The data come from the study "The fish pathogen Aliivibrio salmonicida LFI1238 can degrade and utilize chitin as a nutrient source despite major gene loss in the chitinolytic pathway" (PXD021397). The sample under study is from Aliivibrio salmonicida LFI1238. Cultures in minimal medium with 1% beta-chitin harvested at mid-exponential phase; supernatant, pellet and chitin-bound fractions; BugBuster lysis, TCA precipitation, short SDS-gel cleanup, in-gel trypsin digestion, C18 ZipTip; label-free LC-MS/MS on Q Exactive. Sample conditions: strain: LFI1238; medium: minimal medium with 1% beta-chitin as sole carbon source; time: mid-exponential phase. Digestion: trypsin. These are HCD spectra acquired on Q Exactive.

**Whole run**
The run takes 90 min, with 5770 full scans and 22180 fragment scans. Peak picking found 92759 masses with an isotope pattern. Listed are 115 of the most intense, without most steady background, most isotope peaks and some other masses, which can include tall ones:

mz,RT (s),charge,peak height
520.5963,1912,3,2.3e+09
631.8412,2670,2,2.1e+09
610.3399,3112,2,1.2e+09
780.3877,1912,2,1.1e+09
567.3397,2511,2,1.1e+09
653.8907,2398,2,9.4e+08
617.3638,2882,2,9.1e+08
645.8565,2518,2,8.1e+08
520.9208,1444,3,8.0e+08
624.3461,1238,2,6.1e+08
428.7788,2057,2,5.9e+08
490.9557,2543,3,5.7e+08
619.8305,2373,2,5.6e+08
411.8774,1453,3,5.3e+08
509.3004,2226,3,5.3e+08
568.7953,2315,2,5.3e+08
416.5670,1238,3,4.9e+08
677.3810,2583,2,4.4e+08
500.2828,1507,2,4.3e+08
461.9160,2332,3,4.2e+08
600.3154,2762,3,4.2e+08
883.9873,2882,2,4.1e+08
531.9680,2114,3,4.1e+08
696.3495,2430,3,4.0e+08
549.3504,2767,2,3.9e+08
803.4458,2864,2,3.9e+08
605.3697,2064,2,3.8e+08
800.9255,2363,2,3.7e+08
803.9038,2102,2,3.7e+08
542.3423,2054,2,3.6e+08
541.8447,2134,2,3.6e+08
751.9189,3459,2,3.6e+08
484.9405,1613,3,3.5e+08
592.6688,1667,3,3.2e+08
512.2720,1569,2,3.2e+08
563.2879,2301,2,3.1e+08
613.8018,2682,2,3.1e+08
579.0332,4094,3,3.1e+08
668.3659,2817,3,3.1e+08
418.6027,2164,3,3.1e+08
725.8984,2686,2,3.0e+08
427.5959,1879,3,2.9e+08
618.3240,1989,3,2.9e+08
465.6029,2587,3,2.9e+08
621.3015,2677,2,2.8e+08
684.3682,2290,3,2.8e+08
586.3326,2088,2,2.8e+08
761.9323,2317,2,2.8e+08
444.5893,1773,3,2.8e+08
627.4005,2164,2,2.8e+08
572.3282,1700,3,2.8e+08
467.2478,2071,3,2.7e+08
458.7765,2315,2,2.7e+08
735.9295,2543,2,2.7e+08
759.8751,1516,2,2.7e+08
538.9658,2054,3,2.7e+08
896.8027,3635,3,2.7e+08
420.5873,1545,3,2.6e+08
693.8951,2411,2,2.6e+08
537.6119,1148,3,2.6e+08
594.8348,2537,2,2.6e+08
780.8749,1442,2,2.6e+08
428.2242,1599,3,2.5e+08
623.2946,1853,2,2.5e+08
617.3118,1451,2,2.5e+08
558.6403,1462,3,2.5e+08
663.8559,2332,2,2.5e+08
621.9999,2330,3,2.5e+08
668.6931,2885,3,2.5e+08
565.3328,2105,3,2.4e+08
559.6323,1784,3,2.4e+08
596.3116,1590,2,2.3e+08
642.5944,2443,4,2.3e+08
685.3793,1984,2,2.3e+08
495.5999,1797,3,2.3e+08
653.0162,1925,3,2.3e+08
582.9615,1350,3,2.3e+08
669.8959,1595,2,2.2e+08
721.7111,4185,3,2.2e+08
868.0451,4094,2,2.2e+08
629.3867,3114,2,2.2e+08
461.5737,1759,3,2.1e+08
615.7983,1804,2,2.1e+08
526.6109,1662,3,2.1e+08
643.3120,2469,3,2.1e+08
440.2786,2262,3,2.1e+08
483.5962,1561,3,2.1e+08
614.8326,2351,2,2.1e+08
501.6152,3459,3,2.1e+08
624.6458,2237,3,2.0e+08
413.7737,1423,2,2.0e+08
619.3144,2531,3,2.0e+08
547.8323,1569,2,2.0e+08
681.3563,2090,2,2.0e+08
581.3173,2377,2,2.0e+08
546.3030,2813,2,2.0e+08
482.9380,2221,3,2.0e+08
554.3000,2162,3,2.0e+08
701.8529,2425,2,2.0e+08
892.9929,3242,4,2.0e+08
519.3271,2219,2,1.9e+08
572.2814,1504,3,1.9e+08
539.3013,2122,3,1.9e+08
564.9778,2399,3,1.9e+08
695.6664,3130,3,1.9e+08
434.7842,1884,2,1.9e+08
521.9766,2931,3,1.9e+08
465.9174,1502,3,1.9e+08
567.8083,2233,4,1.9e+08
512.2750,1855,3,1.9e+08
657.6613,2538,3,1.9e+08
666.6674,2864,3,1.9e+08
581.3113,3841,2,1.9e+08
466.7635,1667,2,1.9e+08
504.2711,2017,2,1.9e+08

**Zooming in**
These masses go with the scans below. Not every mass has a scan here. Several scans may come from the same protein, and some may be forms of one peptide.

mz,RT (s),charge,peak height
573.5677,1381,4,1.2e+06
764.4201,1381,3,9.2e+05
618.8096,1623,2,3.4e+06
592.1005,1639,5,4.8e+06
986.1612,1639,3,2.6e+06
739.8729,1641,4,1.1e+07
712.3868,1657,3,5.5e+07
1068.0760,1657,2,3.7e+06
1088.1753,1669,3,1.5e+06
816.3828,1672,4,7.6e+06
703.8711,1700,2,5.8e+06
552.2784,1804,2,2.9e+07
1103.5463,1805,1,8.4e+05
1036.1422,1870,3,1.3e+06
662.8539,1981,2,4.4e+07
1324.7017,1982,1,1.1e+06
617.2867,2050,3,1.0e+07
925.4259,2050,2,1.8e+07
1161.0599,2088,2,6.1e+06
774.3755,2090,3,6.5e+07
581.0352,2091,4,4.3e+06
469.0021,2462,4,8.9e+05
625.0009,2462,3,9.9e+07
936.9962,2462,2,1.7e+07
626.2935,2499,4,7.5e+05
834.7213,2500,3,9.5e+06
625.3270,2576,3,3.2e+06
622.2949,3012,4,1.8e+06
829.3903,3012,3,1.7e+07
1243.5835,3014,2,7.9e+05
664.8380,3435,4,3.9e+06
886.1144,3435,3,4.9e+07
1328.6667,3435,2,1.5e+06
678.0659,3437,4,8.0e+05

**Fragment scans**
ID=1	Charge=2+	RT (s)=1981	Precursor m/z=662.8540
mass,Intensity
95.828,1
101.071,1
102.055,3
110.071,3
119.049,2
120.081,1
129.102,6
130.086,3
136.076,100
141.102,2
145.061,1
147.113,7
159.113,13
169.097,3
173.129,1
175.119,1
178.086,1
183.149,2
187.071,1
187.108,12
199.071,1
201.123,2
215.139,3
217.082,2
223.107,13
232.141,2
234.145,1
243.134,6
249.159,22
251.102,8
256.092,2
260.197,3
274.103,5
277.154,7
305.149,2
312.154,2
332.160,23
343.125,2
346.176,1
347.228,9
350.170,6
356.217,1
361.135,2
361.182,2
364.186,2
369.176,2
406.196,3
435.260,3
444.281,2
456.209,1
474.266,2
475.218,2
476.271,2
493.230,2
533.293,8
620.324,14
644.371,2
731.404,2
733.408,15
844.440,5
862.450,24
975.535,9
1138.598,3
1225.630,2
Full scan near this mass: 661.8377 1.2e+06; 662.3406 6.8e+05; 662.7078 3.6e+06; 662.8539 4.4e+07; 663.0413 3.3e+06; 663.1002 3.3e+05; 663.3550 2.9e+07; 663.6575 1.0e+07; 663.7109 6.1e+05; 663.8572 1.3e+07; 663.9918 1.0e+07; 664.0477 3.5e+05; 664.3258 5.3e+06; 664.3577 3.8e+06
Fragment assignments:
102.055: imm. E
129.102: y1-H2O
130.086: y1-NH3
136.076: imm. Y
145.061: int. SG
147.113: y1
159.113: a2
169.097: b2-H2O
173.129: int. LS-CO
187.071: int. GE
187.108: b2
199.071: int. ES-H2O
201.123: int. LS
215.139: int. IE-CO
217.082: int. ES
243.134: int. IE
249.159: int. YI-CO
256.092: int. SGE-H2O
260.197: y2
274.103: int. SGE
277.154: int. YI
332.160: b3-H2O
346.176: int. SYI-H2O
347.228: y3
350.170: b3
356.217: int. IEL
361.135: int. SGES
364.186: int. SYI
406.196: int. YIE
476.271: y4
493.230: int. SYIE
533.293: y5
620.324: y6
733.408: y7
844.440: y8-H2O
862.450: y8
975.535: y9
1138.598: y10
1225.630: y11
Matches:
- VSYIELSGESLK | 0.99
Looks chimeric with: SYPDHSIISEESGLIEGR, charge 3, m/z 663.66; its peaks: y1 175.119, y2 232.141, b2 251.102, y3 361.182, y4 474.266, y6 644.371, y7 731.404

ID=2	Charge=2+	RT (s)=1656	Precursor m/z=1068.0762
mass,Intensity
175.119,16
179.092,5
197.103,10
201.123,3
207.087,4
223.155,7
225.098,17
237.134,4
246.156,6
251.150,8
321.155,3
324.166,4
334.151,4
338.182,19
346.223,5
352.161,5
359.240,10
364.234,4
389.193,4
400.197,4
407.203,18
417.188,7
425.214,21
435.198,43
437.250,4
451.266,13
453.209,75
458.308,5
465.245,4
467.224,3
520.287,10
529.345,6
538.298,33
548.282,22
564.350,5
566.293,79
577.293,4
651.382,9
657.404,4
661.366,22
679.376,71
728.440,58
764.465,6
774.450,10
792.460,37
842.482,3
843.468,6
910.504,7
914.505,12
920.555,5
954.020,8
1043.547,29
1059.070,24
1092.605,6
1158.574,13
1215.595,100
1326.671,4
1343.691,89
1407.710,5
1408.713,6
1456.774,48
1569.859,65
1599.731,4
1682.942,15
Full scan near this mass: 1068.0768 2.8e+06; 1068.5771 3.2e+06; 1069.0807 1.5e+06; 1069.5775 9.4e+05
Fragment assignments:
175.119: y1
197.103: int. SH-CO
201.123: a2
207.087: int. SH-H2O
223.155: int. HI-CO
225.098: int. SH
246.156: y2
251.150: int. HI
324.166: int. VSH
338.182: int. SHI
359.240: y3
364.234: int. HIL
425.214: a4
435.198: b4-H2O
437.250: int. VSHI
451.266: int. SHIL
453.209: b4
458.308: y4
529.345: y5
538.298: b10-NH3^2+
548.282: b5-H2O
566.293: b5
651.382: a6
657.404: y6
661.366: b6-H2O
679.376: b6
728.440: y7
764.465: a7
774.450: b7-H2O
792.460: b7
843.468: y8
910.504: y17^2+
914.505: y9
920.555: b8
954.020: y18^2+
1043.547: y10
1059.070: precursor-H2O^2+
1092.605: b10
1158.574: y11
1215.595: y12
1326.671: y13-NH3
1343.691: y13
1407.710: b13
1408.713: b13 isotope
1456.774: y14
1569.859: y15
1682.942: y16
Matches:
- EVSHILIKGDEADAQAVLAR | 0.99

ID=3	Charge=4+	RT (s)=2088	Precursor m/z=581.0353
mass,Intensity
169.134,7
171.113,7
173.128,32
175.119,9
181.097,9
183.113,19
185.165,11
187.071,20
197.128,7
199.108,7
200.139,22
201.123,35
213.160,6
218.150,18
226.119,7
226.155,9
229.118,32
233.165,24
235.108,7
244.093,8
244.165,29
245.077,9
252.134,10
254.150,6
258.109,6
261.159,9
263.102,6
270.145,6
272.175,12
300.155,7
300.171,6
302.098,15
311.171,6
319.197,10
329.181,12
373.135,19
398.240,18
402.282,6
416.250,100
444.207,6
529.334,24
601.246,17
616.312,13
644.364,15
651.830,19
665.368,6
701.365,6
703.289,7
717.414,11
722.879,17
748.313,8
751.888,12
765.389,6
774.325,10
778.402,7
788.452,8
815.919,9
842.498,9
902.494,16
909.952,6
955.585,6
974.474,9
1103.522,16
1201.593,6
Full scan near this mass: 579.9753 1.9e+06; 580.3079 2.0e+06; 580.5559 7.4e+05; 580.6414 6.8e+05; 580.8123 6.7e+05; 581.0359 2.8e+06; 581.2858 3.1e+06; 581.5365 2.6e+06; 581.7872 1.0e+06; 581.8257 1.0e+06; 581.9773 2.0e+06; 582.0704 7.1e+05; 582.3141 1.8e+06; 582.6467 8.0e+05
Fragment assignments:
171.113: int. VA
181.097: int. PT-H2O
187.071: int. DA
199.108: int. PT
200.139: y2-H2O
201.123: a2
218.150: y2
229.118: b2
235.108: int. DF-CO
244.093: int. QD
245.077: int. ED
252.134: int. PTA-H2O
258.109: int. AGE
263.102: int. DF
270.145: int. PTA
300.155: b3
302.098: int. GED
311.171: int. AKE-H2O
319.197: y3
329.181: int. AKE
373.135: int. DAGE
398.240: y4-H2O
416.250: y4
444.207: int. AKED
529.334: y5
601.246: b6
616.312: y11^2+
644.364: y6
651.830: y12^2+
701.365: y13^2+
748.313: b7
751.888: y14^2+
778.402: y15-H2O^2+
974.474: y9
1103.522: y10
Matches:
- LDAGEDFATVAKEDSQDIPTAK | 0.99

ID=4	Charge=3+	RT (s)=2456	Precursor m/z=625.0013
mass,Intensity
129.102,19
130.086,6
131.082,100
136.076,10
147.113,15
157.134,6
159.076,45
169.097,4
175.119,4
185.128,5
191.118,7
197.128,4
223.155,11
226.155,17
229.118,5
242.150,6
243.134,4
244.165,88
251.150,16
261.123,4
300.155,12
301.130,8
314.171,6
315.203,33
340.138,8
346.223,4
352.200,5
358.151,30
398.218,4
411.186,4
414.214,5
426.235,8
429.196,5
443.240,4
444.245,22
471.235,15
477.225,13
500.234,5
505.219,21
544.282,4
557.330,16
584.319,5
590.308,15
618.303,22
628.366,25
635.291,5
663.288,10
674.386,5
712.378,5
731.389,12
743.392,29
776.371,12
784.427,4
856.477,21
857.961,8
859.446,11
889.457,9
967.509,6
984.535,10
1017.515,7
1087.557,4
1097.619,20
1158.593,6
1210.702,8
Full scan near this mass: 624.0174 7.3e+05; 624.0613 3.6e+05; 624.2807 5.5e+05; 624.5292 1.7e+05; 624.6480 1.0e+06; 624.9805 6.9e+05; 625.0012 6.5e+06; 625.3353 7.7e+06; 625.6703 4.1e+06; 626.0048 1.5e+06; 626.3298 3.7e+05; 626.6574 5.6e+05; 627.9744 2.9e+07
Fragment assignments:
129.102: y1-H2O
130.086: y1-NH3
131.082: a2
136.076: imm. Y
147.113: y1
157.134: int. AI-CO
159.076: b2
169.097: int. AP
185.128: int. AI
223.155: int. HI-CO
226.155: y2-H2O
229.118: int. LD
242.150: int. IQ
243.134: int. IE
244.165: y2
251.150: int. HI
300.155: int. LDA
301.130: int. YH
314.171: int. AIE
315.203: y3
358.151: int. GYH
414.214: int. YHI
426.235: y4-H2O
429.196: int. DAIE
444.245: y4
471.235: int. GYHI
505.219: int. FGYH
557.330: y5
628.366: y6
635.291: a6
663.288: b6
674.386: y12^2+
743.392: y7
776.371: b7
784.427: y14^2+
856.477: y8
857.961: y15^2+
889.457: b8
967.509: y9-NH3
984.535: y9
1017.515: b9
1097.619: y10
1210.702: y11
Matches:
- SAFGYHIIQLDAIEAPK | 0.99

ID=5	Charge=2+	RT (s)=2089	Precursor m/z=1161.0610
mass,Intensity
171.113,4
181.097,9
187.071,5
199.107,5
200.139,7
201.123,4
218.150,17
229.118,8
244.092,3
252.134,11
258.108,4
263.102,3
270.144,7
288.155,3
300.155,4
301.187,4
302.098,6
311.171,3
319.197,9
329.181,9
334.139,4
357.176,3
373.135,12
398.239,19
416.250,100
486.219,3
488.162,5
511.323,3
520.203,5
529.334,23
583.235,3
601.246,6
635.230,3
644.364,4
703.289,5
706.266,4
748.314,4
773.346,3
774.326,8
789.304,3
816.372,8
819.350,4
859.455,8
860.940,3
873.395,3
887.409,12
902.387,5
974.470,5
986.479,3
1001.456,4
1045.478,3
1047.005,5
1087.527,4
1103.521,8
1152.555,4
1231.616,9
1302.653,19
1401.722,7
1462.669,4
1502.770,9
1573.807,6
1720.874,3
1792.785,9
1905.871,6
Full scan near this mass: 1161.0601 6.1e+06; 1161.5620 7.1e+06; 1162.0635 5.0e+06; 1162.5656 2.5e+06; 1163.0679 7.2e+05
The same neutral mass as scan 3, at another charge and at about the same time. Shared peaks include scan 3's b7, y2, y3, y4, y5, y6, y9 and y10.
Fragment assignments:
171.113: int. VA
181.097: int. PT-H2O
187.071: int. DA
199.107: int. PT
200.139: y2-H2O
201.123: a2
218.150: y2
229.118: b2
244.092: int. QD
252.134: int. PTA-H2O
258.108: int. AGE
263.102: int. DF
270.144: int. PTA
300.155: b3
301.187: y3-H2O
302.098: int. GED
319.197: y3
329.181: a4
334.139: int. DFA
357.176: b4
373.135: int. DAGE
398.239: y4-H2O
416.250: y4
486.219: b5
511.323: y5-H2O
529.334: y5
583.235: b6-H2O
601.246: b6
644.364: y6
748.314: b7
819.350: b8
859.455: y8
860.940: y16^2+
902.387: b9-H2O
974.470: y9
1001.456: b10-H2O
1047.005: y20^2+
1103.521: y10
1152.555: precursor-NH3^2+
1231.616: y11
1302.653: y12
1401.722: y13
1462.669: b14
1502.770: y14
1573.807: y15
1720.874: y16
1792.785: b17
1905.871: b18
Matches:
- LDAGEDFATVAKEDSQDIPTAK | 0.99

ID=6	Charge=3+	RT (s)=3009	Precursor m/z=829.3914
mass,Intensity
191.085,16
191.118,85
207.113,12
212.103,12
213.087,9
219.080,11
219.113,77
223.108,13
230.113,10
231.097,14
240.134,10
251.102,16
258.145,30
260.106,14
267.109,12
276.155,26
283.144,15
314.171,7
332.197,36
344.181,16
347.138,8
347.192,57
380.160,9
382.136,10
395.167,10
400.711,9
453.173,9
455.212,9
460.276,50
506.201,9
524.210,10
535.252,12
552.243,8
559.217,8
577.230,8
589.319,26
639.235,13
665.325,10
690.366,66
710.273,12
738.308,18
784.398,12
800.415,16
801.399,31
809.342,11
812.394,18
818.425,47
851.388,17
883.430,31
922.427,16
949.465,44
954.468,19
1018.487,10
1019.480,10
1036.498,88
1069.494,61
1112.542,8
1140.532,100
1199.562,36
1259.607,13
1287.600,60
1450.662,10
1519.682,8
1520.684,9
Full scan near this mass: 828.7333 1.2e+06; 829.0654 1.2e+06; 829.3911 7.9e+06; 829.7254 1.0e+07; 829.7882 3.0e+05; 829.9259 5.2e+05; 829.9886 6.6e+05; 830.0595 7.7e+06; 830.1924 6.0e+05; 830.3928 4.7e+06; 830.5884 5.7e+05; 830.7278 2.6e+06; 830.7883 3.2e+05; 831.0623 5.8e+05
Fragment assignments:
191.085: int. SM-CO
191.118: a2
212.103: int. QT-H2O
213.087: int. TE-H2O
219.080: int. SM
219.113: b2
223.108: int. YS-CO
230.113: int. QT
231.097: int. TE
251.102: int. YS
258.145: y2-H2O
260.106: int. MQ
267.109: int. EH
276.155: y2
314.171: int. ELA
332.197: b3
344.181: int. TEL
347.138: int. SMQ
347.192: y3
382.136: int. DEH
395.167: int. HAAD
400.711: y7-H2O^2+
453.173: int. DEHA
460.276: y4
535.252: b10^2+
589.319: y5
690.366: y6
784.398: a7
800.415: y7-H2O
801.399: y7-NH3
812.394: b7
818.425: y7
883.430: b8
949.465: y8
954.468: b9
1018.487: y9-H2O
1019.480: y9-NH3
1036.498: y9
1069.494: b10
1112.542: a11
1140.532: b11
1199.562: y10
1259.607: a12
1287.600: b12
1450.662: b13
1519.682: b14-H2O
1520.684: b14-H2O isotope
Matches:
- AFLVDEHAADAFYSMQTELAEK | 0.99

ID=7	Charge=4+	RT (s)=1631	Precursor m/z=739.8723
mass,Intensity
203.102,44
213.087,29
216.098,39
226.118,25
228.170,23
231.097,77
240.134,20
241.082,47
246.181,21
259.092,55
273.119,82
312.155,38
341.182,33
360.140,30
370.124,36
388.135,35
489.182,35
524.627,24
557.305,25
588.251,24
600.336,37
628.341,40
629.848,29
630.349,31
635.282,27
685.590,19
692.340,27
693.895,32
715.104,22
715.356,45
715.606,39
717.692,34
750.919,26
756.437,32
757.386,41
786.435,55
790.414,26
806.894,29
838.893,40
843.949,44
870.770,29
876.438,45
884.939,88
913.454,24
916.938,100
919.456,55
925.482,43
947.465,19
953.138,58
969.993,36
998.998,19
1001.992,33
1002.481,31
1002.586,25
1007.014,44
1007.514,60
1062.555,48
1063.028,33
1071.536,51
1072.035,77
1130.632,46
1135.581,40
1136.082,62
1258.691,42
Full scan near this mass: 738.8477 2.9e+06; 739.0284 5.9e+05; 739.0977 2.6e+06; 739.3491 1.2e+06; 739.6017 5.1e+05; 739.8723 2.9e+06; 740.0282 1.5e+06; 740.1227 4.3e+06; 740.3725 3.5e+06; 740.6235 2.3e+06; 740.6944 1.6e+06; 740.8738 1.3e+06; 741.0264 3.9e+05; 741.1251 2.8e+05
Fragment assignments:
228.170: y2-H2O
246.181: y2
312.155: b3-H2O
360.140: int. TEE
370.124: int. EEE-H2O
388.135: int. EEE
489.182: int. TEEE
524.627: y13^3+
557.305: y9-NH3^2+
588.251: b5
600.336: y5
629.848: y10^2+
630.349: y10^2+ isotope
693.895: y11^2+
715.104: y23^4+
715.356: y23^4+ isotope
715.606: y23^4+ 2nd isotope
750.919: y12^2+
756.437: y6
757.386: y18^3+
786.435: y13^2+
790.414: y19^3+
843.949: y14^2+
876.438: y21^3+
919.456: y22^3+
925.482: y15^2+
953.138: y23^3+
1007.014: y16^2+
1007.514: y16^2+ isotope
1063.028: y17-NH3^2+
1071.536: y17^2+
1072.035: y17^2+ isotope
1130.632: y9
1135.581: y18^2+
1136.082: y18^2+ isotope
1258.691: y10
Matches:
- VTEEEVKEYYDANKQQFVRPEQVK | 0.99

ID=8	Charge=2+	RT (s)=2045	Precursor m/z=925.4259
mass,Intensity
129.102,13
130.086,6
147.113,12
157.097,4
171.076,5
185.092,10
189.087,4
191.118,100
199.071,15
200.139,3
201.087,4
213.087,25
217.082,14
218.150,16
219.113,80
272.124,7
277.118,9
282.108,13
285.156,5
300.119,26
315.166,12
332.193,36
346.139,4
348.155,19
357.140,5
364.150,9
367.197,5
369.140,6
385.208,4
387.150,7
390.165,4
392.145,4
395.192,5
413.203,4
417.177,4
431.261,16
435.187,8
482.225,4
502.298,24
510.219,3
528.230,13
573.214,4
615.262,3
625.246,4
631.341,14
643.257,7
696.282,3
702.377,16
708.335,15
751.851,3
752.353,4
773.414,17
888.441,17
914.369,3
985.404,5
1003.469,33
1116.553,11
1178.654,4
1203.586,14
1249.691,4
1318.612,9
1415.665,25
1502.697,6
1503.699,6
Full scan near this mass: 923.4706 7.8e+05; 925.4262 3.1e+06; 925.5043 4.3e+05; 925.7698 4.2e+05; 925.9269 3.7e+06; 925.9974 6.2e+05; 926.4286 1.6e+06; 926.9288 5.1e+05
Fragment assignments:
129.102: y1-H2O
130.086: y1-NH3
147.113: y1
157.097: int. SP-CO
185.092: int. SP
189.087: int. ES-CO
191.118: a2
199.071: int. ES-H2O
200.139: y2-H2O
201.087: int. AE
213.087: int. PD
217.082: int. ES
218.150: y2
219.113: b2
272.124: int. AAE
277.118: int. FE
282.108: int. SPD-H2O
285.156: int. AVN
300.119: int. SPD
315.166: y3-NH3
332.193: y3
346.139: int. FES-H2O
348.155: b3
364.150: int. FES
387.150: int. SPDS
413.203: int. PDSL
417.177: b4-H2O
431.261: y4
435.187: b4
502.298: y5
528.230: int. PDSLD
631.341: y6
643.257: int. PDSLDD
702.377: y7
708.335: y14^2+
751.851: y15^2+
752.353: y15^2+ isotope
773.414: y8
888.441: y9
1003.469: y10
1116.553: y11
1203.586: y12
1318.612: y13
1415.665: y14
1502.697: y15
1503.699: y15 isotope
Matches:
- AFESPDSLDDAAEAVNAK | 0.99

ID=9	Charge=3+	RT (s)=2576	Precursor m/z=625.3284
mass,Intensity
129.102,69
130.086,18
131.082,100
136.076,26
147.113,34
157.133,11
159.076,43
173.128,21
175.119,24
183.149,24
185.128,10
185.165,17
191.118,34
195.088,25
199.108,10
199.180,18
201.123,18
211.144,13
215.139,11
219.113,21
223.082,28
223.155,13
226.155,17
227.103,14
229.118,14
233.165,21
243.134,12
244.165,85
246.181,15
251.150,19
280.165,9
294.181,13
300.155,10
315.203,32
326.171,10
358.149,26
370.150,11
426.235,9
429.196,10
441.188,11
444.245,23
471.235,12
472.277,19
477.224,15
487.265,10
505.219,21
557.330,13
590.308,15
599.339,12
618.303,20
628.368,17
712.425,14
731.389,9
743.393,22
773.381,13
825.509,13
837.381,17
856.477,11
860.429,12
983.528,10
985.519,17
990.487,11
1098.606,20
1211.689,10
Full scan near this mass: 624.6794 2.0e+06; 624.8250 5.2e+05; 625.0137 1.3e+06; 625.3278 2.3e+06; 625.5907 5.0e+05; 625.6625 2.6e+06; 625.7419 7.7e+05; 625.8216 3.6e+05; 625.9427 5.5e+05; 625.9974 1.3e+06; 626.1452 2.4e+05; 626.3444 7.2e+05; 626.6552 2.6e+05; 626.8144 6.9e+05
Against scan 4, this peptide measures about 0.98 Da heavier. Recurring here: that scan's y1, y2, y3, y4, y5, y6, y7 and y8. Moved by the same mass: that scan's y9 to 985.519, y10 to 1098.606, y11 to 1211.689.
Fragment assignments:
129.102: y1-H2O
130.086: y1-NH3
131.082: a2
136.076: imm. Y
147.113: y1
159.076: b2
226.155: y2-H2O
244.165: y2
300.155: int. LDA
315.203: y3
358.149: int. GYH
426.235: y4-H2O
429.196: int. Q(+0.98)LDA
444.245: y4
471.235: int. GYHI
505.219: int. FGYH
557.330: y5
628.368: y6
743.393: y7
856.477: y8
985.519: y9
1098.606: y10
1211.689: y11
Matches:
- SAFGYHIIQ(+0.98)LDAIEAPK | 0.99

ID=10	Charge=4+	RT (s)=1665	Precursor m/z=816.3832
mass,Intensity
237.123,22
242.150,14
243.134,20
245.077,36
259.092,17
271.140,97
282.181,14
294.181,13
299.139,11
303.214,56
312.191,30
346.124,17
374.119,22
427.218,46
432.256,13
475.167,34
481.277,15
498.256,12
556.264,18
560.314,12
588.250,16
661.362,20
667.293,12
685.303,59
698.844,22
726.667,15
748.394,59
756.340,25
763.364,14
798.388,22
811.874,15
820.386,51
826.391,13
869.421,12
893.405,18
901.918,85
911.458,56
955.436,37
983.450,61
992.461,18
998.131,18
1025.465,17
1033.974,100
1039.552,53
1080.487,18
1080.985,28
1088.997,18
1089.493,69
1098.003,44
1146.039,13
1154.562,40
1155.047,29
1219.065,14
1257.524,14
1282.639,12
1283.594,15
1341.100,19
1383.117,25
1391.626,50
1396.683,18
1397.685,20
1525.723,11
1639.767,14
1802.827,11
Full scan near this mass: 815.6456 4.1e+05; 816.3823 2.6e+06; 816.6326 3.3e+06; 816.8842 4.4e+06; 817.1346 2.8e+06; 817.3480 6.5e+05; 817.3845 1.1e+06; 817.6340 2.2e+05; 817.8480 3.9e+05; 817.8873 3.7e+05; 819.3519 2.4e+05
Fragment assignments:
242.150: int. IQ
243.134: int. EI
245.077: int. DE
259.092: int. EE
271.140: b3
282.181: int. API
294.181: int. PIT-H2O
303.214: y2
312.191: int. PIT
346.124: int. TDE
374.119: int. DEE
427.218: int. PITD
432.256: y3
475.167: int. TDEE
481.277: b5
556.264: int. PITDE
560.314: y4
661.362: y5
685.303: int. PITDEE
698.844: y11^2+
748.394: y6
763.364: y12^2+
811.874: precursor-H2O^4+
820.386: y13^2+
826.391: b8
893.405: y14-NH3^2+
901.918: y14^2+
911.458: y7
955.436: b9
983.450: y15^2+
998.131: y24^3+
1025.465: y16-NH3^2+
1033.974: y16^2+
1039.552: y8
1088.997: y17-H2O^2+
1089.493: y17-NH3^2+
1098.003: y17^2+
1146.039: y18-NH3^2+
1219.065: y19^2+
1282.639: y10
1283.594: y20^2+
1341.100: y21^2+
1383.117: y22-NH3^2+
1391.626: y22^2+
1396.683: y11
1397.685: y11 isotope
1525.723: y12
1639.767: y13
1802.827: y14
Matches:
- AQAPITDEEIQTYYNENQDKYSTQEKR | 0.99

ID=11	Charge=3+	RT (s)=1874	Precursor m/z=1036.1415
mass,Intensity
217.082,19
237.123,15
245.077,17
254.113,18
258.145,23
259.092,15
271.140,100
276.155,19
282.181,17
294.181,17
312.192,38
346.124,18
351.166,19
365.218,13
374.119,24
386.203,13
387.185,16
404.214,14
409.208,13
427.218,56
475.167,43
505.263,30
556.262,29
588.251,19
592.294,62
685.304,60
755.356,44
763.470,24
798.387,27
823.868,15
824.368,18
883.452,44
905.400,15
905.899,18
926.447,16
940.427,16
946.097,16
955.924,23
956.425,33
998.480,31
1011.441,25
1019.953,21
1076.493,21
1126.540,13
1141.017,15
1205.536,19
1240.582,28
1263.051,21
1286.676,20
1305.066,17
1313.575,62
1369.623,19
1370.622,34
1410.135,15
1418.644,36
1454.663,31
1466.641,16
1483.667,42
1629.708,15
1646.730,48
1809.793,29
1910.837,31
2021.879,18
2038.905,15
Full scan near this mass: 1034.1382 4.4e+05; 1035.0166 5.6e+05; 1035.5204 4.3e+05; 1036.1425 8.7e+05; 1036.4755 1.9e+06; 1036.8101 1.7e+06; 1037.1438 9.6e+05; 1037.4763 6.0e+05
Against scan 10, this peptide measures about 156.10 Da lighter. Shared peaks include that scan's b3. Moved by the same mass: scan 10's y3 to 276.155 (y2 here), y4 to 404.214 (y3 here), y5 to 505.263 (y4 here), y6 to 592.294 (y5 here), y7 to 755.356 (y6 here).
Fragment assignments:
217.082: int. TD
245.077: int. DE
254.113: b3-NH3
258.145: y2-H2O
259.092: int. EE
271.140: b3
276.155: y2
282.181: int. API
294.181: int. PIT-H2O
312.192: int. PIT
346.124: int. TDE
351.166: b4-NH3
374.119: int. DEE
386.203: y3-H2O
387.185: y3-NH3
404.214: y3
427.218: int. PITD
475.167: int. TDEE
505.263: y4
556.262: int. PITDE
592.294: y5
685.304: int. PITDEE
755.356: y6
823.868: y13^2+
824.368: y13^2+ isotope
883.452: y7
905.400: y14^2+
905.899: y14^2+ isotope
946.097: y23^3+
955.924: y15^2+
956.425: y15^2+ isotope
998.480: y8
1011.441: y16-NH3^2+
1019.953: y16^2+
1076.493: y17^2+
1126.540: y9
1141.017: y18^2+
1205.536: y19^2+
1240.582: y10
1263.051: y20^2+
1305.066: y21-NH3^2+
1313.575: y21^2+
1369.623: y11
1410.135: y23-NH3^2+
1418.644: y23^2+
1466.641: y12-NH3
1483.667: y12
1629.708: y13-NH3
1646.730: y13
1809.793: y14
1910.837: y15
2021.879: y16-NH3
2038.905: y16
Matches:
- AQAPITDEEIQTYYNENQDKYSTQEK | 0.99

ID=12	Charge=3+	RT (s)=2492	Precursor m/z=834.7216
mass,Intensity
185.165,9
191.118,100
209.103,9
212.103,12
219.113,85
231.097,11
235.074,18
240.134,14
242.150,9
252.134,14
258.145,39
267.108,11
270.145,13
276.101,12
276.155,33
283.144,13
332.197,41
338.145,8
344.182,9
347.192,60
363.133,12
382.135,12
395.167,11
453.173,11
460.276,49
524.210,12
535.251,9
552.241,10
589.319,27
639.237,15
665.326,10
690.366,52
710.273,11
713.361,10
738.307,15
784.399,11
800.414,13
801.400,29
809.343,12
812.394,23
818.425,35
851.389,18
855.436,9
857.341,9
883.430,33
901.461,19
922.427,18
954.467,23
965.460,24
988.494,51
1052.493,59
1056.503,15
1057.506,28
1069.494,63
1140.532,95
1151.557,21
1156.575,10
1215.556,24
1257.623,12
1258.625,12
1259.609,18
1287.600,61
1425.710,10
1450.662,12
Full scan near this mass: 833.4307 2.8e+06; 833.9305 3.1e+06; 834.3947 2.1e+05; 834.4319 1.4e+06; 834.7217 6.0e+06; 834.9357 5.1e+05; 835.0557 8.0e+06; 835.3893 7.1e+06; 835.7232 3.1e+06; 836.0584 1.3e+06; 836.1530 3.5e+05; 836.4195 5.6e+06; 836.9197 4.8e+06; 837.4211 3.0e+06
Compared with scan 6, the neutral mass is about 15.99 Da heavier. Recurring here: that scan's b12, b13, y2, y3, y4, y5, y6 and y7. Shifted by that mass: that scan's y8 to 965.460, y9 to 1052.493, y10 to 1215.556.
Fragment assignments:
191.118: a2
209.103: int. HA
219.113: b2
231.097: int. TE
235.074: int. SM(+15.99)
258.145: y2-H2O
267.108: int. EH
276.101: int. M(+15.99)Q
276.155: y2
332.197: b3
338.145: int. EHA
344.182: int. TEL
347.192: y3
363.133: int. SM(+15.99)Q
382.135: int. DEH
395.167: int. HAAD
453.173: int. DEHA
460.276: y4
535.251: b10^2+
589.319: y5
690.366: y6
784.399: a7
800.414: y7-H2O
801.400: y7-NH3
812.394: b7
818.425: y7
855.436: a8
883.430: b8
901.461: y8-CH4SO
954.467: b9
965.460: y8
988.494: y9-CH4SO
1052.493: y9
1069.494: b10
1140.532: b11
1151.557: y10-CH4SO
1215.556: y10
1259.609: a12
1287.600: b12
1450.662: b13
Matches:
- AFLVDEHAADAFYSM(+15.99)QTELAEK | 0.99

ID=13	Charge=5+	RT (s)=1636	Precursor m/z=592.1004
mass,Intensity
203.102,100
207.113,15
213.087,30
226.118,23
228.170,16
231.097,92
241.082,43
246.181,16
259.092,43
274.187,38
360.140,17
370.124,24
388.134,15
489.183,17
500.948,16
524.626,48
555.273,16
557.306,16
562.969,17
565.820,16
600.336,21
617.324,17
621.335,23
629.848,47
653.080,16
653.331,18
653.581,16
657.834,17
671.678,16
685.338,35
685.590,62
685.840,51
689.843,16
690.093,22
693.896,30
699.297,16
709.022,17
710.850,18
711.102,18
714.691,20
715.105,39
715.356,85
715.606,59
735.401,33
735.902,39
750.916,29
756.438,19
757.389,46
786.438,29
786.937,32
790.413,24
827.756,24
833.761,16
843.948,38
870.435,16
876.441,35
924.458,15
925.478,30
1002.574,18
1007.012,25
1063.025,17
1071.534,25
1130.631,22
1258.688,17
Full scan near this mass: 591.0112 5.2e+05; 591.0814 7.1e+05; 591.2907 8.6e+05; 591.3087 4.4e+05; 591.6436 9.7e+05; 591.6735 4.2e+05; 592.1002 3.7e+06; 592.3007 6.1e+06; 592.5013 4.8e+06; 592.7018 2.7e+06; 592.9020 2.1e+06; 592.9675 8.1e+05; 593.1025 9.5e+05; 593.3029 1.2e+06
Same neutral mass as scan 7, in a different charge state and at about the same time. Recurring here: scan 7's y13^3+, y14^2+, y15^2+, y16^2+, y17^2+, y18^3+, y19^3+ and y21^3+.
Fragment assignments:
228.170: y2-H2O
246.181: y2
360.140: int. TEE
370.124: int. EEE-H2O
388.134: int. EEE
489.183: int. TEEE
500.948: y12^3+
524.626: y13^3+
557.306: y9-NH3^2+
562.969: y14^3+
565.820: y9^2+
600.336: y5
617.324: y15^3+
621.335: y10-NH3^2+
629.848: y10^2+
671.678: y16^3+
693.896: y11^2+
714.691: y17^3+
750.916: y12^2+
756.438: y6
757.389: y18^3+
786.438: y13^2+
786.937: y13^2+ isotope
790.413: y19^3+
843.948: y14^2+
876.441: y21^3+
925.478: y15^2+
1002.574: y8
1007.012: y16^2+
1063.025: y17-NH3^2+
1071.534: y17^2+
1130.631: y9
1258.688: y10
Matches:
- VTEEEVKEYYDANKQQFVRPEQVK | 0.99

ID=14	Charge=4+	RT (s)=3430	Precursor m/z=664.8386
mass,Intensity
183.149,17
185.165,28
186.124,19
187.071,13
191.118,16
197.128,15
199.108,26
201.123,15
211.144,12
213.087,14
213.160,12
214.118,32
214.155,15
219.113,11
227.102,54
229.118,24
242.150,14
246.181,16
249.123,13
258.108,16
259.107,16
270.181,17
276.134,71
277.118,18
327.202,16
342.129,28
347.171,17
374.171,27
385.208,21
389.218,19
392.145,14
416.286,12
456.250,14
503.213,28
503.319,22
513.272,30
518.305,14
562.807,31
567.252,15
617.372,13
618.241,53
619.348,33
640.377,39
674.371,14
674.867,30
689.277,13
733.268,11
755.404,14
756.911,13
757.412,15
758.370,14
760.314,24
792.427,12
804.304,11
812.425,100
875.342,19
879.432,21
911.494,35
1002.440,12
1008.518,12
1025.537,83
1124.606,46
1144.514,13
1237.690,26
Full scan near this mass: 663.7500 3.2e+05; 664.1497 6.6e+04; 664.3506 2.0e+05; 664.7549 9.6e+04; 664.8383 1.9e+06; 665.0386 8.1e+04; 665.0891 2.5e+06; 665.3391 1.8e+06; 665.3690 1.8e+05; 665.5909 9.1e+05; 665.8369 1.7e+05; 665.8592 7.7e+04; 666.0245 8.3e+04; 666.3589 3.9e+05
Fragment assignments:
185.165: int. VI-CO
186.124: int. VN-CO
187.071: int. DA
191.118: int. AF-CO
199.108: int. PE-CO
201.123: int. ID-CO
213.087: int. DP
213.160: int. VI
214.118: int. VN
214.155: int. QL-CO
219.113: int. AF
227.102: int. PE
229.118: int. ID
242.150: int. QL
246.181: y2
249.123: int. EF-CO
258.108: int. DAA
259.107: int. EF-H2O
270.181: b3
276.134: int. FQ
277.118: int. EF
327.202: int. LVN
342.129: int. DPE
347.171: int. AFQ
374.171: int. PEF
385.208: b4
389.218: int. FQL
392.145: int. FED
416.286: y4
456.250: y9^2+
503.213: int. PEFE
503.319: y5
513.272: y10^2+
562.807: y11^2+
618.241: int. PEFED
619.348: y12^2+
640.377: y6
674.371: y13-H2O^2+
674.867: y13-NH3^2+
689.277: int. PEFEDA
755.404: y7
756.911: y14^2+
757.412: y14^2+ isotope
758.370: b7
792.427: y15^2+
812.425: y8
911.494: y9
1002.440: b9
1008.518: y10-NH3
1025.537: y10
1124.606: y11
1144.514: b11
1237.690: y12
Matches:
- GVIDPEFEDAAFQLVNVGDHSGLVK | 0.99

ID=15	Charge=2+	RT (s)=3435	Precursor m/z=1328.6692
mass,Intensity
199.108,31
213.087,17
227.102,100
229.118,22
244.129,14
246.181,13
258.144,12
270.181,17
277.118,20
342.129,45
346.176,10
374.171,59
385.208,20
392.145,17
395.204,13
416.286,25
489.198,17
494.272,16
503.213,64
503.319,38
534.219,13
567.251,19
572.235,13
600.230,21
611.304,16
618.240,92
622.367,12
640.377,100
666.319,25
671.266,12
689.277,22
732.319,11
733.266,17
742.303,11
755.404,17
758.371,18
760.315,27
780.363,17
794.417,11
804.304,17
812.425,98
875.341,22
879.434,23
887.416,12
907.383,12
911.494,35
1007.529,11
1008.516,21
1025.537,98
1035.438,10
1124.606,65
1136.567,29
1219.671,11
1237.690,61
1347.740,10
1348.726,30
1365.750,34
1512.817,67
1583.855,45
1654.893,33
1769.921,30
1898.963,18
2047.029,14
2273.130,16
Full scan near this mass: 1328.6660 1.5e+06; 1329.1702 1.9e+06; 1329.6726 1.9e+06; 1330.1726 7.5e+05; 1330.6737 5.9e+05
The same neutral mass as scan 14, at another charge and at about the same time. Shared peaks include that scan's y5, y6, y7, y8, y9, y10, y11 and y12.
Fragment assignments:
199.108: int. PE-CO
213.087: int. DP
227.102: int. PE
229.118: int. ID
246.181: y2
258.144: int. SGL
270.181: b3
277.118: int. EF
342.129: int. DPE
374.171: int. PEF
385.208: b4
392.145: int. FED
395.204: int. HSGL
416.286: y4
489.198: int. DPEF
503.213: int. PEFE
503.319: y5
611.304: b6
618.240: int. PEFED
622.367: y6-H2O
640.377: y6
689.277: int. PEFEDA
755.404: y7
758.371: b7
794.417: y8-H2O
812.425: y8
887.416: b8
911.494: y9
1007.529: y10-H2O
1008.516: y10-NH3
1025.537: y10
1124.606: y11
1136.567: y21^2+
1219.671: y12-H2O
1237.690: y12
1347.740: y13-H2O
1348.726: y13-NH3
1365.750: y13
1512.817: y14
1583.855: y15
1654.893: y16
1769.921: y17
1898.963: y18
Matches:
- GVIDPEFEDAAFQLVNVGDHSGLVK | 0.99

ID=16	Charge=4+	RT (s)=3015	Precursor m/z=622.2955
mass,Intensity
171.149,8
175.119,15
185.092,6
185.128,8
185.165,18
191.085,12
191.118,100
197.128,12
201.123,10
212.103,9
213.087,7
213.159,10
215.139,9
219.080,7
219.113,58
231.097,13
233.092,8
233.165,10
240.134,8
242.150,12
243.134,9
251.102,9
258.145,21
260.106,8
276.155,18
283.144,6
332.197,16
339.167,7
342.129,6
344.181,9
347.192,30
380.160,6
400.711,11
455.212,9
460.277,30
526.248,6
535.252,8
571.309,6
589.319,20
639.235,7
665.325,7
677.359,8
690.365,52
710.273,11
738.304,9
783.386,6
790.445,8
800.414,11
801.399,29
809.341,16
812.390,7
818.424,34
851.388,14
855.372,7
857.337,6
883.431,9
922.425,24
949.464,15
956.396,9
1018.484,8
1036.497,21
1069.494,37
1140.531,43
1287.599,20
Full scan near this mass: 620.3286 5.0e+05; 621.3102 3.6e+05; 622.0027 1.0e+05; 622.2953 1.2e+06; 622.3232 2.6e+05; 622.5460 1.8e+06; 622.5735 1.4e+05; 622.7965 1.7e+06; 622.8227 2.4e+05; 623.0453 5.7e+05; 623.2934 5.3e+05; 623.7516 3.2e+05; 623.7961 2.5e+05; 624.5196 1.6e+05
Same neutral mass as scan 6, at another charge and at about the same time. Shared peaks include that scan's y2, y3, y4, y5, y6, y7, y8 and y9.
Fragment assignments:
185.128: int. LA
185.165: int. LV-CO
191.085: int. SM-CO
191.118: a2
213.087: int. TE-H2O
213.159: int. LV
215.139: int. EL-CO
219.080: int. SM
219.113: b2
231.097: int. TE
233.092: int. YS-H2O
243.134: int. EL
251.102: int. YS
258.145: y2-H2O
260.106: int. MQ
276.155: y2
332.197: b3
344.181: int. TEL
347.192: y3
400.711: y7-H2O^2+
460.277: y4
526.248: b10-H2O^2+
535.252: b10^2+
571.309: y5-H2O
589.319: y5
690.365: y6
800.414: y7-H2O
801.399: y7-NH3
812.390: b7
818.424: y7
883.431: b8
949.464: y8
1018.484: y9-H2O
1036.497: y9
1069.494: b10
1140.531: b11
1287.599: b12
Matches:
- AFLVDEHAADAFYSMQTELAEK | 0.99

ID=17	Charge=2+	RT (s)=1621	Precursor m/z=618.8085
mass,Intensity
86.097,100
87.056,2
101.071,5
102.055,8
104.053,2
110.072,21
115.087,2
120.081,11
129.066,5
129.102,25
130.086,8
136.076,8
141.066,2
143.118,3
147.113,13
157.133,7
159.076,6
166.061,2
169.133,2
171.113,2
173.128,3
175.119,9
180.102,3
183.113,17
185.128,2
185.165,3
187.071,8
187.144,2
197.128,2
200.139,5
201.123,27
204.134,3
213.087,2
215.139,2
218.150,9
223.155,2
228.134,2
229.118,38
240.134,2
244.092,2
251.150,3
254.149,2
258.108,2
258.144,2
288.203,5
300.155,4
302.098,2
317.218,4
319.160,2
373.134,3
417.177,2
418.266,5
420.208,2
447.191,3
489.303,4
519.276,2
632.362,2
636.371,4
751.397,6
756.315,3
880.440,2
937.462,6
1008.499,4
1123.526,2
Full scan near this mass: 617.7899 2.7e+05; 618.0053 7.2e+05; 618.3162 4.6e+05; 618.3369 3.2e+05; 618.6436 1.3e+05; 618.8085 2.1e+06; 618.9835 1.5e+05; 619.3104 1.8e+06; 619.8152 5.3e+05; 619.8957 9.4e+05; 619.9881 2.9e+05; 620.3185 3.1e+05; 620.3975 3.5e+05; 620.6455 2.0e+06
Against scan 5, this peptide measures about 1084.50 Da lighter. The peaks in common include that scan's b2, b3 and y2. Moved by the same mass: scan 5's y11 to 147.113 (y1 here), y13 to 317.218 (y3 here), y14 to 418.266 (y4 here), y15 to 489.303 (y5 here), y16 to 636.371 (y6 here).
Fragment assignments:
86.097: imm. L/I
101.071: int. AG-CO
102.055: imm. E
120.081: imm. F
129.066: int. AG
129.102: y1-H2O
130.086: y1-NH3
143.118: int. VA-CO
147.113: y1
159.076: int. DA-CO
171.113: int. VA
187.071: int. DA
200.139: y2-H2O
201.123: a2
218.150: y2
229.118: b2
244.092: int. DAG
258.108: int. AGE
300.155: b3
302.098: int. GED
317.218: y3
373.134: int. DAGE
418.266: y4
489.303: y5
636.371: y6
751.397: y7
880.440: y8
937.462: y9
1008.499: y10
1123.526: y11
Matches:
- LDAGEDFATVAK | 0.99

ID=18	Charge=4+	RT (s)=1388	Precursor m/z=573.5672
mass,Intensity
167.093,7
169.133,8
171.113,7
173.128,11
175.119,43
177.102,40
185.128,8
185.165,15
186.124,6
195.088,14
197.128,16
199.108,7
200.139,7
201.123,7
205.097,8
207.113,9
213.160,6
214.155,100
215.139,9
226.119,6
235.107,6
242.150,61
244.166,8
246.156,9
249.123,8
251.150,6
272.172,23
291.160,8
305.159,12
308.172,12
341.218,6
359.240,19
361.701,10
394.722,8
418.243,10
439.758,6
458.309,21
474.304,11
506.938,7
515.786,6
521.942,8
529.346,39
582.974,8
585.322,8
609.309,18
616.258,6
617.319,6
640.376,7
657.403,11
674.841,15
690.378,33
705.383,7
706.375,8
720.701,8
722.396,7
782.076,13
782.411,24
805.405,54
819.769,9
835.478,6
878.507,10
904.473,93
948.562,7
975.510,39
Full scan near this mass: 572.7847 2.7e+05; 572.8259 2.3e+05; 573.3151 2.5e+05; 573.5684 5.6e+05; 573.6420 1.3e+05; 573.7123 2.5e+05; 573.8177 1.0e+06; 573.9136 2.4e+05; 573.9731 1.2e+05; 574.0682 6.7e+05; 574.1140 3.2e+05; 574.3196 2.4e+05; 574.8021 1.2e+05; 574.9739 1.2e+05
Against scan 2, the neutral mass is about 156.10 Da heavier. The peaks in common include scan 2's y1, y2, y3, y4, y5 and y6. Moved by the same mass: scan 2's b4 to 609.309 (b5 here), b5 to 722.396 (b6 here), b6 to 835.478 (b7 here), b7 to 948.562 (b8 here).
Fragment assignments:
175.119: y1
246.156: y2
305.159: b5^2+
359.240: y3
361.701: b6^2+
418.243: b7^2+
458.309: y4
521.942: b14^3+
529.346: y5
609.309: b5
640.376: y6-NH3
657.403: y6
722.396: b6
782.411: b14^2+
835.478: b7
948.562: b8
Matches:
- REVSHILIKGDEADAQAVLAR | 0.99

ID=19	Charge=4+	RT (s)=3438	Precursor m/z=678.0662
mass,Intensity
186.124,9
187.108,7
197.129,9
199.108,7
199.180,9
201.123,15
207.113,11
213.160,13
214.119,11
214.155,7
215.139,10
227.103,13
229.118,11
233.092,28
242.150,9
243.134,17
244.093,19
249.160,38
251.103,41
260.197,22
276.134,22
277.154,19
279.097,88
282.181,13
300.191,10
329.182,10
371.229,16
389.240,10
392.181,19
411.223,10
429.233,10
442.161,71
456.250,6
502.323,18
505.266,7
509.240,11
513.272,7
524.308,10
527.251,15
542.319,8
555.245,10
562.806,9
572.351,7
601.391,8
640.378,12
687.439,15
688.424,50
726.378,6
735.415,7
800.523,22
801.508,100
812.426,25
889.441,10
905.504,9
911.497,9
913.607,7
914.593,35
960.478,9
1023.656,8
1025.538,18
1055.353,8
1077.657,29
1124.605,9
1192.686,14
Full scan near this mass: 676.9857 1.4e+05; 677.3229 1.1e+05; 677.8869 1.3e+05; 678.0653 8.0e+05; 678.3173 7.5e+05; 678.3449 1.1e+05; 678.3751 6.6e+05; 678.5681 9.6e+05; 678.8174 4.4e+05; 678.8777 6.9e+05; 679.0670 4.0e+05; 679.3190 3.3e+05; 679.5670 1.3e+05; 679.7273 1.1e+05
Fragment assignments:
456.250: y9^2+
513.272: y10^2+
562.806: y11^2+
640.378: y6
812.426: y8
911.497: y9
1025.538: y10
1055.353: b9
1124.605: y11
Matches:
- GVIDPEFEDAAFQLVNVGDHSGLVK, carrying an iron(III) ion in place of three protons (+52.911 Da) at an undetermined site | 0.40

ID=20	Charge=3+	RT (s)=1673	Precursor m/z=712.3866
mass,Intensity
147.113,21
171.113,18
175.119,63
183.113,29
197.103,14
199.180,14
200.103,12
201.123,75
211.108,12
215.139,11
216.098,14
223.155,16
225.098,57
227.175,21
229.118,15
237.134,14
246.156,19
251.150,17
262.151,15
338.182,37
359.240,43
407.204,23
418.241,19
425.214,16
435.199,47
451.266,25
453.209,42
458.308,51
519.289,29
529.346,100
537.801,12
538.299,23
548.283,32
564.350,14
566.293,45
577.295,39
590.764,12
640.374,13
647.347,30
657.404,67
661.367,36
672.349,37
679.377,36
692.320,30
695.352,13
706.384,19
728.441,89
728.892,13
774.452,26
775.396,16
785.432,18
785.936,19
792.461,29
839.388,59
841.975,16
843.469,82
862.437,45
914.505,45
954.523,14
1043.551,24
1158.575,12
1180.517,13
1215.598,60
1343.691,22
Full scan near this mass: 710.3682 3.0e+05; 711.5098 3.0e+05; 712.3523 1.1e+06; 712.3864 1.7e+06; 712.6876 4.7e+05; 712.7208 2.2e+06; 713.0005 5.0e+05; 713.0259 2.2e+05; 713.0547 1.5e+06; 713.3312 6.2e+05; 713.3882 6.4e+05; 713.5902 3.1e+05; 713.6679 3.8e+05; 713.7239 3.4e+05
The same neutral mass as scan 2, in a different charge state and at about the same time. Recurring here: scan 2's y6, y7, y8, y9, y10, y11, y12 and y13.
Fragment assignments:
171.113: int. AV
175.119: y1
197.103: int. SH-CO
199.180: int. IL-CO
200.103: int. AQ
201.123: a2
211.108: b2-H2O
223.155: int. HI-CO
225.098: int. SH
227.175: int. IL
229.118: b2
246.156: y2
251.150: int. HI
338.182: int. SHI
359.240: y3
425.214: a4
435.199: b4-H2O
451.266: int. SHIL
453.209: b4
458.308: y4
529.346: y5
537.801: b10-H2O^2+
538.299: a5
548.283: b5-H2O
566.293: b5
640.374: y6-NH3
657.404: y6
661.367: b6-H2O
672.349: y13^2+
679.377: b6
695.352: b13-H2O^2+
706.384: precursor-H2O^3+
728.441: y7
728.892: y14^2+
774.452: b7-H2O
785.432: y15^2+
785.936: y15^2+ isotope
792.461: b7
841.975: y16^2+
843.469: y8
914.505: y9
1043.551: y10
1158.575: y11
1215.598: y12
1343.691: y13
Matches:
- EVSHILIKGDEADAQAVLAR | 0.99

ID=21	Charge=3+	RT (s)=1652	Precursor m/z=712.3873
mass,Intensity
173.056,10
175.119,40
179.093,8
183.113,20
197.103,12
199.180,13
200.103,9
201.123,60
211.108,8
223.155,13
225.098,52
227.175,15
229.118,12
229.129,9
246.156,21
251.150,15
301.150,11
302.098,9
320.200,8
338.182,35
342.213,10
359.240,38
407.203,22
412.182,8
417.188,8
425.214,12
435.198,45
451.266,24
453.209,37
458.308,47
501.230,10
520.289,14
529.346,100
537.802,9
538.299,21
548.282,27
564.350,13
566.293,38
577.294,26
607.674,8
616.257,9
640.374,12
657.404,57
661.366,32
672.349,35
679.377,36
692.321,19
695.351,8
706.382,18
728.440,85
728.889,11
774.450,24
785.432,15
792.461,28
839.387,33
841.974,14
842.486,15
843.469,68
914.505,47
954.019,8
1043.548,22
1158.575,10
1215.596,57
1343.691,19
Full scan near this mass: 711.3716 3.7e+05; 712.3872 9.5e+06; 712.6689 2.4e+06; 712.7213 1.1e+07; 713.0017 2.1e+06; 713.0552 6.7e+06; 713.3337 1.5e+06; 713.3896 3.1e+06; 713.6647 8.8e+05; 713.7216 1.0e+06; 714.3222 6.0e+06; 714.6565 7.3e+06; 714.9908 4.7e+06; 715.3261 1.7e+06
The same precursor as scan 20 and at about the same time. Recurring here: scan 20's y10, y11, y12, y13, y13^2+, y14^2+, y15^2+ and y16^2+.
Fragment assignments:
173.056: int. GD
175.119: y1
197.103: int. SH-CO
199.180: int. IL-CO
200.103: int. AQ
201.123: a2
211.108: b2-H2O
223.155: int. HI-CO
225.098: int. SH
227.175: int. IL
229.118: b2
229.129: y2-NH3
246.156: y2
251.150: int. HI
301.150: int. KGD
302.098: int. GDE
338.182: int. SHI
342.213: y3-NH3
359.240: y3
425.214: a4
435.198: b4-H2O
451.266: int. SHIL
453.209: b4
458.308: y4
529.346: y5
537.802: b10-H2O^2+
538.299: a5
548.282: b5-H2O
566.293: b5
640.374: y6-NH3
657.404: y6
661.366: b6-H2O
672.349: y13^2+
679.377: b6
695.351: b13-H2O^2+
706.382: precursor-H2O^3+
728.440: y7
728.889: y14^2+
774.450: b7-H2O
785.432: y15^2+
792.461: b7
841.974: y16^2+
843.469: y8
914.505: y9
954.019: y18^2+
1043.548: y10
1158.575: y11
1215.596: y12
1343.691: y13
Matches:
- EVSHILIKGDEADAQAVLAR | 0.99

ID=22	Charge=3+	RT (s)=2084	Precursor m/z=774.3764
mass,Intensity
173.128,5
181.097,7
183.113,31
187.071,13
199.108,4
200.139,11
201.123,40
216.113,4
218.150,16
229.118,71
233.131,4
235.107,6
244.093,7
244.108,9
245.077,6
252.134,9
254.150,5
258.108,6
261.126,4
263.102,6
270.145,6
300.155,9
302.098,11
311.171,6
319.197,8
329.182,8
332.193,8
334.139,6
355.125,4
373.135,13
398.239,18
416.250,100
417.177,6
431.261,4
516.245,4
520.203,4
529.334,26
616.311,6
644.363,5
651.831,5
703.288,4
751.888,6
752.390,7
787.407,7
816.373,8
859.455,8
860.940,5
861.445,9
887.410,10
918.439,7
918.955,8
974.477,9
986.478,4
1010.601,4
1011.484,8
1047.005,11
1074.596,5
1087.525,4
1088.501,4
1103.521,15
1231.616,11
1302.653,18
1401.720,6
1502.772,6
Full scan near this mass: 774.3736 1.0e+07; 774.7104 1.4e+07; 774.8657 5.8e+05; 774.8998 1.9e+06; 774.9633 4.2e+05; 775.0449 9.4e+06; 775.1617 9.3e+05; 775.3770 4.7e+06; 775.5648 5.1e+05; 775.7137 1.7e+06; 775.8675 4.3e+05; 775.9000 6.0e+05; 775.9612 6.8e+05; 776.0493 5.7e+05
The same neutral mass as scan 5, at another charge and at about the same time. Shared peaks include scan 5's y9, y10, y11, y12, y13, y14, y16^2+ and y20^2+.
Fragment assignments:
181.097: int. PT-H2O
187.071: int. DA
199.108: int. PT
200.139: y2-H2O
201.123: a2
218.150: y2
229.118: b2
235.107: int. DF-CO
244.093: int. QD
245.077: int. ED
252.134: int. PTA-H2O
258.108: int. AGE
263.102: int. DF
270.145: int. PTA
300.155: b3
302.098: int. GED
311.171: int. AKE-H2O
319.197: y3
329.182: int. AKE
334.139: int. DFA
373.135: int. DAGE
398.239: y4-H2O
416.250: y4
529.334: y5
616.311: y11^2+
644.363: y6
651.831: y12^2+
751.888: y14^2+
752.390: y14^2+ isotope
787.407: y15^2+
859.455: y8
860.940: y16^2+
861.445: y16^2+ isotope
974.477: y9
1011.484: y19^2+
1047.005: y20^2+
1103.521: y10
1231.616: y11
1302.653: y12
1401.720: y13
1502.772: y14
Matches:
- LDAGEDFATVAKEDSQDIPTAK | 0.99

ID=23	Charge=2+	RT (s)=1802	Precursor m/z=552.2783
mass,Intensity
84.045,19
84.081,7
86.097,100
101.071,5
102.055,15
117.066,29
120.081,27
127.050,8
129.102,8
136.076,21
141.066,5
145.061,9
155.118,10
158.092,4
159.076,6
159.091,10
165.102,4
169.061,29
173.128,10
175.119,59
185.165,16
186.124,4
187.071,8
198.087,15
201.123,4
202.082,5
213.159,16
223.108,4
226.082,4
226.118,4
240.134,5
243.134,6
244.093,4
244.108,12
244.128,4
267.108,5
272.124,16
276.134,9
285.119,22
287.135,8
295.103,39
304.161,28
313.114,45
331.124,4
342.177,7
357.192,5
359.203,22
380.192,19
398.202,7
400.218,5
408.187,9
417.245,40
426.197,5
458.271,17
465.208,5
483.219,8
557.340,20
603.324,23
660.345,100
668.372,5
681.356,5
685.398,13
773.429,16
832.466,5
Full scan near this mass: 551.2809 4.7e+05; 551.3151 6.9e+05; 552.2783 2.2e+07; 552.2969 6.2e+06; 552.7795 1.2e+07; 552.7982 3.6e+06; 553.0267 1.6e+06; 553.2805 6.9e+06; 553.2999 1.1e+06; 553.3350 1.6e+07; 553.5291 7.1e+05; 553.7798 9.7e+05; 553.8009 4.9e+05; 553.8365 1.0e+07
Fragment assignments:
84.045: imm. E-H2O
86.097: imm. L/I
102.055: a1
117.066: int. GS-CO
127.050: int. GS-H2O
145.061: int. GS
158.092: y1-NH3
159.076: a2
159.091: imm. W
169.061: b2-H2O
173.128: int. SL-CO
175.119: y1
187.071: b2
201.123: int. SL
202.082: int. GGS
226.082: b3-H2O
243.134: int. IE
244.093: b3
244.108: int. GW
287.135: y2-NH3
304.161: y2
313.114: b4-H2O
331.124: b4
357.192: int. LGW
400.218: y3-NH3
417.245: y3
426.197: b5-H2O
483.219: b6-H2O
603.324: y4
660.345: y5
773.429: y6
Matches:
- EGGSLGWIER | 0.99

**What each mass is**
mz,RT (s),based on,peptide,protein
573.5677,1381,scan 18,REVSHILIKGDEADAQAVLAR,Periplasmic chaperone PpiD (B6EHK8)
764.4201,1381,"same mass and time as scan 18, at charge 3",REVSHILIKGDEADAQAVLAR,Periplasmic chaperone PpiD (B6EHK8)
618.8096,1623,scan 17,LDAGEDFATVAK,Periplasmic chaperone PpiD (B6EHK8)
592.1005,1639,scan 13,VTEEEVKEYYDANKQQFVRPEQVK,Periplasmic chaperone PpiD (B6EHK8)
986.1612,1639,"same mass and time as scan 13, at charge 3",VTEEEVKEYYDANKQQFVRPEQVK,Periplasmic chaperone PpiD (B6EHK8)
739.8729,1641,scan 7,VTEEEVKEYYDANKQQFVRPEQVK,Periplasmic chaperone PpiD (B6EHK8)
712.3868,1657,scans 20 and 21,EVSHILIKGDEADAQAVLAR,Periplasmic chaperone PpiD (B6EHK8)
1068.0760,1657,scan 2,EVSHILIKGDEADAQAVLAR,Periplasmic chaperone PpiD (B6EHK8)
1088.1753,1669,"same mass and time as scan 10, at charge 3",AQAPITDEEIQTYYNENQDKYSTQEKR,Periplasmic chaperone PpiD (B6EHK8)
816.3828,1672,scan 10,AQAPITDEEIQTYYNENQDKYSTQEKR,Periplasmic chaperone PpiD (B6EHK8)
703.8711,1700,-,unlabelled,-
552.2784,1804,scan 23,EGGSLGWIER,Periplasmic chaperone PpiD (B6EHK8)
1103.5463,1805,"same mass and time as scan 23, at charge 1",EGGSLGWIER,Periplasmic chaperone PpiD (B6EHK8)
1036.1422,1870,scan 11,AQAPITDEEIQTYYNENQDKYSTQEK,Periplasmic chaperone PpiD (B6EHK8)
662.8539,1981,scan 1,VSYIELSGESLK,Periplasmic chaperone PpiD (B6EHK8)
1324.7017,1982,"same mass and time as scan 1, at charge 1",VSYIELSGESLK,Periplasmic chaperone PpiD (B6EHK8)
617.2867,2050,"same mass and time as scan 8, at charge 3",AFESPDSLDDAAEAVNAK,Periplasmic chaperone PpiD (B6EHK8)
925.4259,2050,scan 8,AFESPDSLDDAAEAVNAK,Periplasmic chaperone PpiD (B6EHK8)
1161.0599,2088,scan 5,LDAGEDFATVAKEDSQDIPTAK,Periplasmic chaperone PpiD (B6EHK8)
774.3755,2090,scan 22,LDAGEDFATVAKEDSQDIPTAK,Periplasmic chaperone PpiD (B6EHK8)
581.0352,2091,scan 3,LDAGEDFATVAKEDSQDIPTAK,Periplasmic chaperone PpiD (B6EHK8)
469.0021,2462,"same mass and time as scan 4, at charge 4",SAFGYHIIQLDAIEAPK,Periplasmic chaperone PpiD (B6EHK8)
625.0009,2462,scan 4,SAFGYHIIQLDAIEAPK,Periplasmic chaperone PpiD (B6EHK8)
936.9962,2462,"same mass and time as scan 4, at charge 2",SAFGYHIIQLDAIEAPK,Periplasmic chaperone PpiD (B6EHK8)
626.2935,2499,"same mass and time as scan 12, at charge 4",AFLVDEHAADAFYSM(+15.99)QTELAEK,Periplasmic chaperone PpiD (B6EHK8)
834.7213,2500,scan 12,AFLVDEHAADAFYSM(+15.99)QTELAEK,Periplasmic chaperone PpiD (B6EHK8)
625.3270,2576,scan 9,SAFGYHIIQ(+0.98)LDAIEAPK,Periplasmic chaperone PpiD (B6EHK8)
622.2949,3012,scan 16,AFLVDEHAADAFYSMQTELAEK,Periplasmic chaperone PpiD (B6EHK8)
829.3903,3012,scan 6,AFLVDEHAADAFYSMQTELAEK,Periplasmic chaperone PpiD (B6EHK8)
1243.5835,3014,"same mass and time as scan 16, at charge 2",AFLVDEHAADAFYSMQTELAEK,Periplasmic chaperone PpiD (B6EHK8)
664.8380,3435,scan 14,GVIDPEFEDAAFQLVNVGDHSGLVK,Periplasmic chaperone PpiD (B6EHK8)
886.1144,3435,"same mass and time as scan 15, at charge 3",GVIDPEFEDAAFQLVNVGDHSGLVK,Periplasmic chaperone PpiD (B6EHK8)
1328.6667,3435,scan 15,GVIDPEFEDAAFQLVNVGDHSGLVK,Periplasmic chaperone PpiD (B6EHK8)
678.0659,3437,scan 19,"GVIDPEFEDAAFQLVNVGDHSGLVK, carrying an iron(III) ion in place of three protons (+52.911 Da) at an undetermined site (only a guess)","Periplasmic chaperone PpiD (B6EHK8), if the peptide is right"

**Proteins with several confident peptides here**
- Scans 1, 2, 3, 4, 5, 6, 7, 8, 9, 10, 11, 12, 13, 14, 15, 16, 17, 18, 20, 21, 22 and 23: 13 peptides of Periplasmic chaperone PpiD (VSAL_I0823, B6EHK8). These scans cover residues 209-365 and 378-417 of its 618 residues. Scan 19 may belong here too.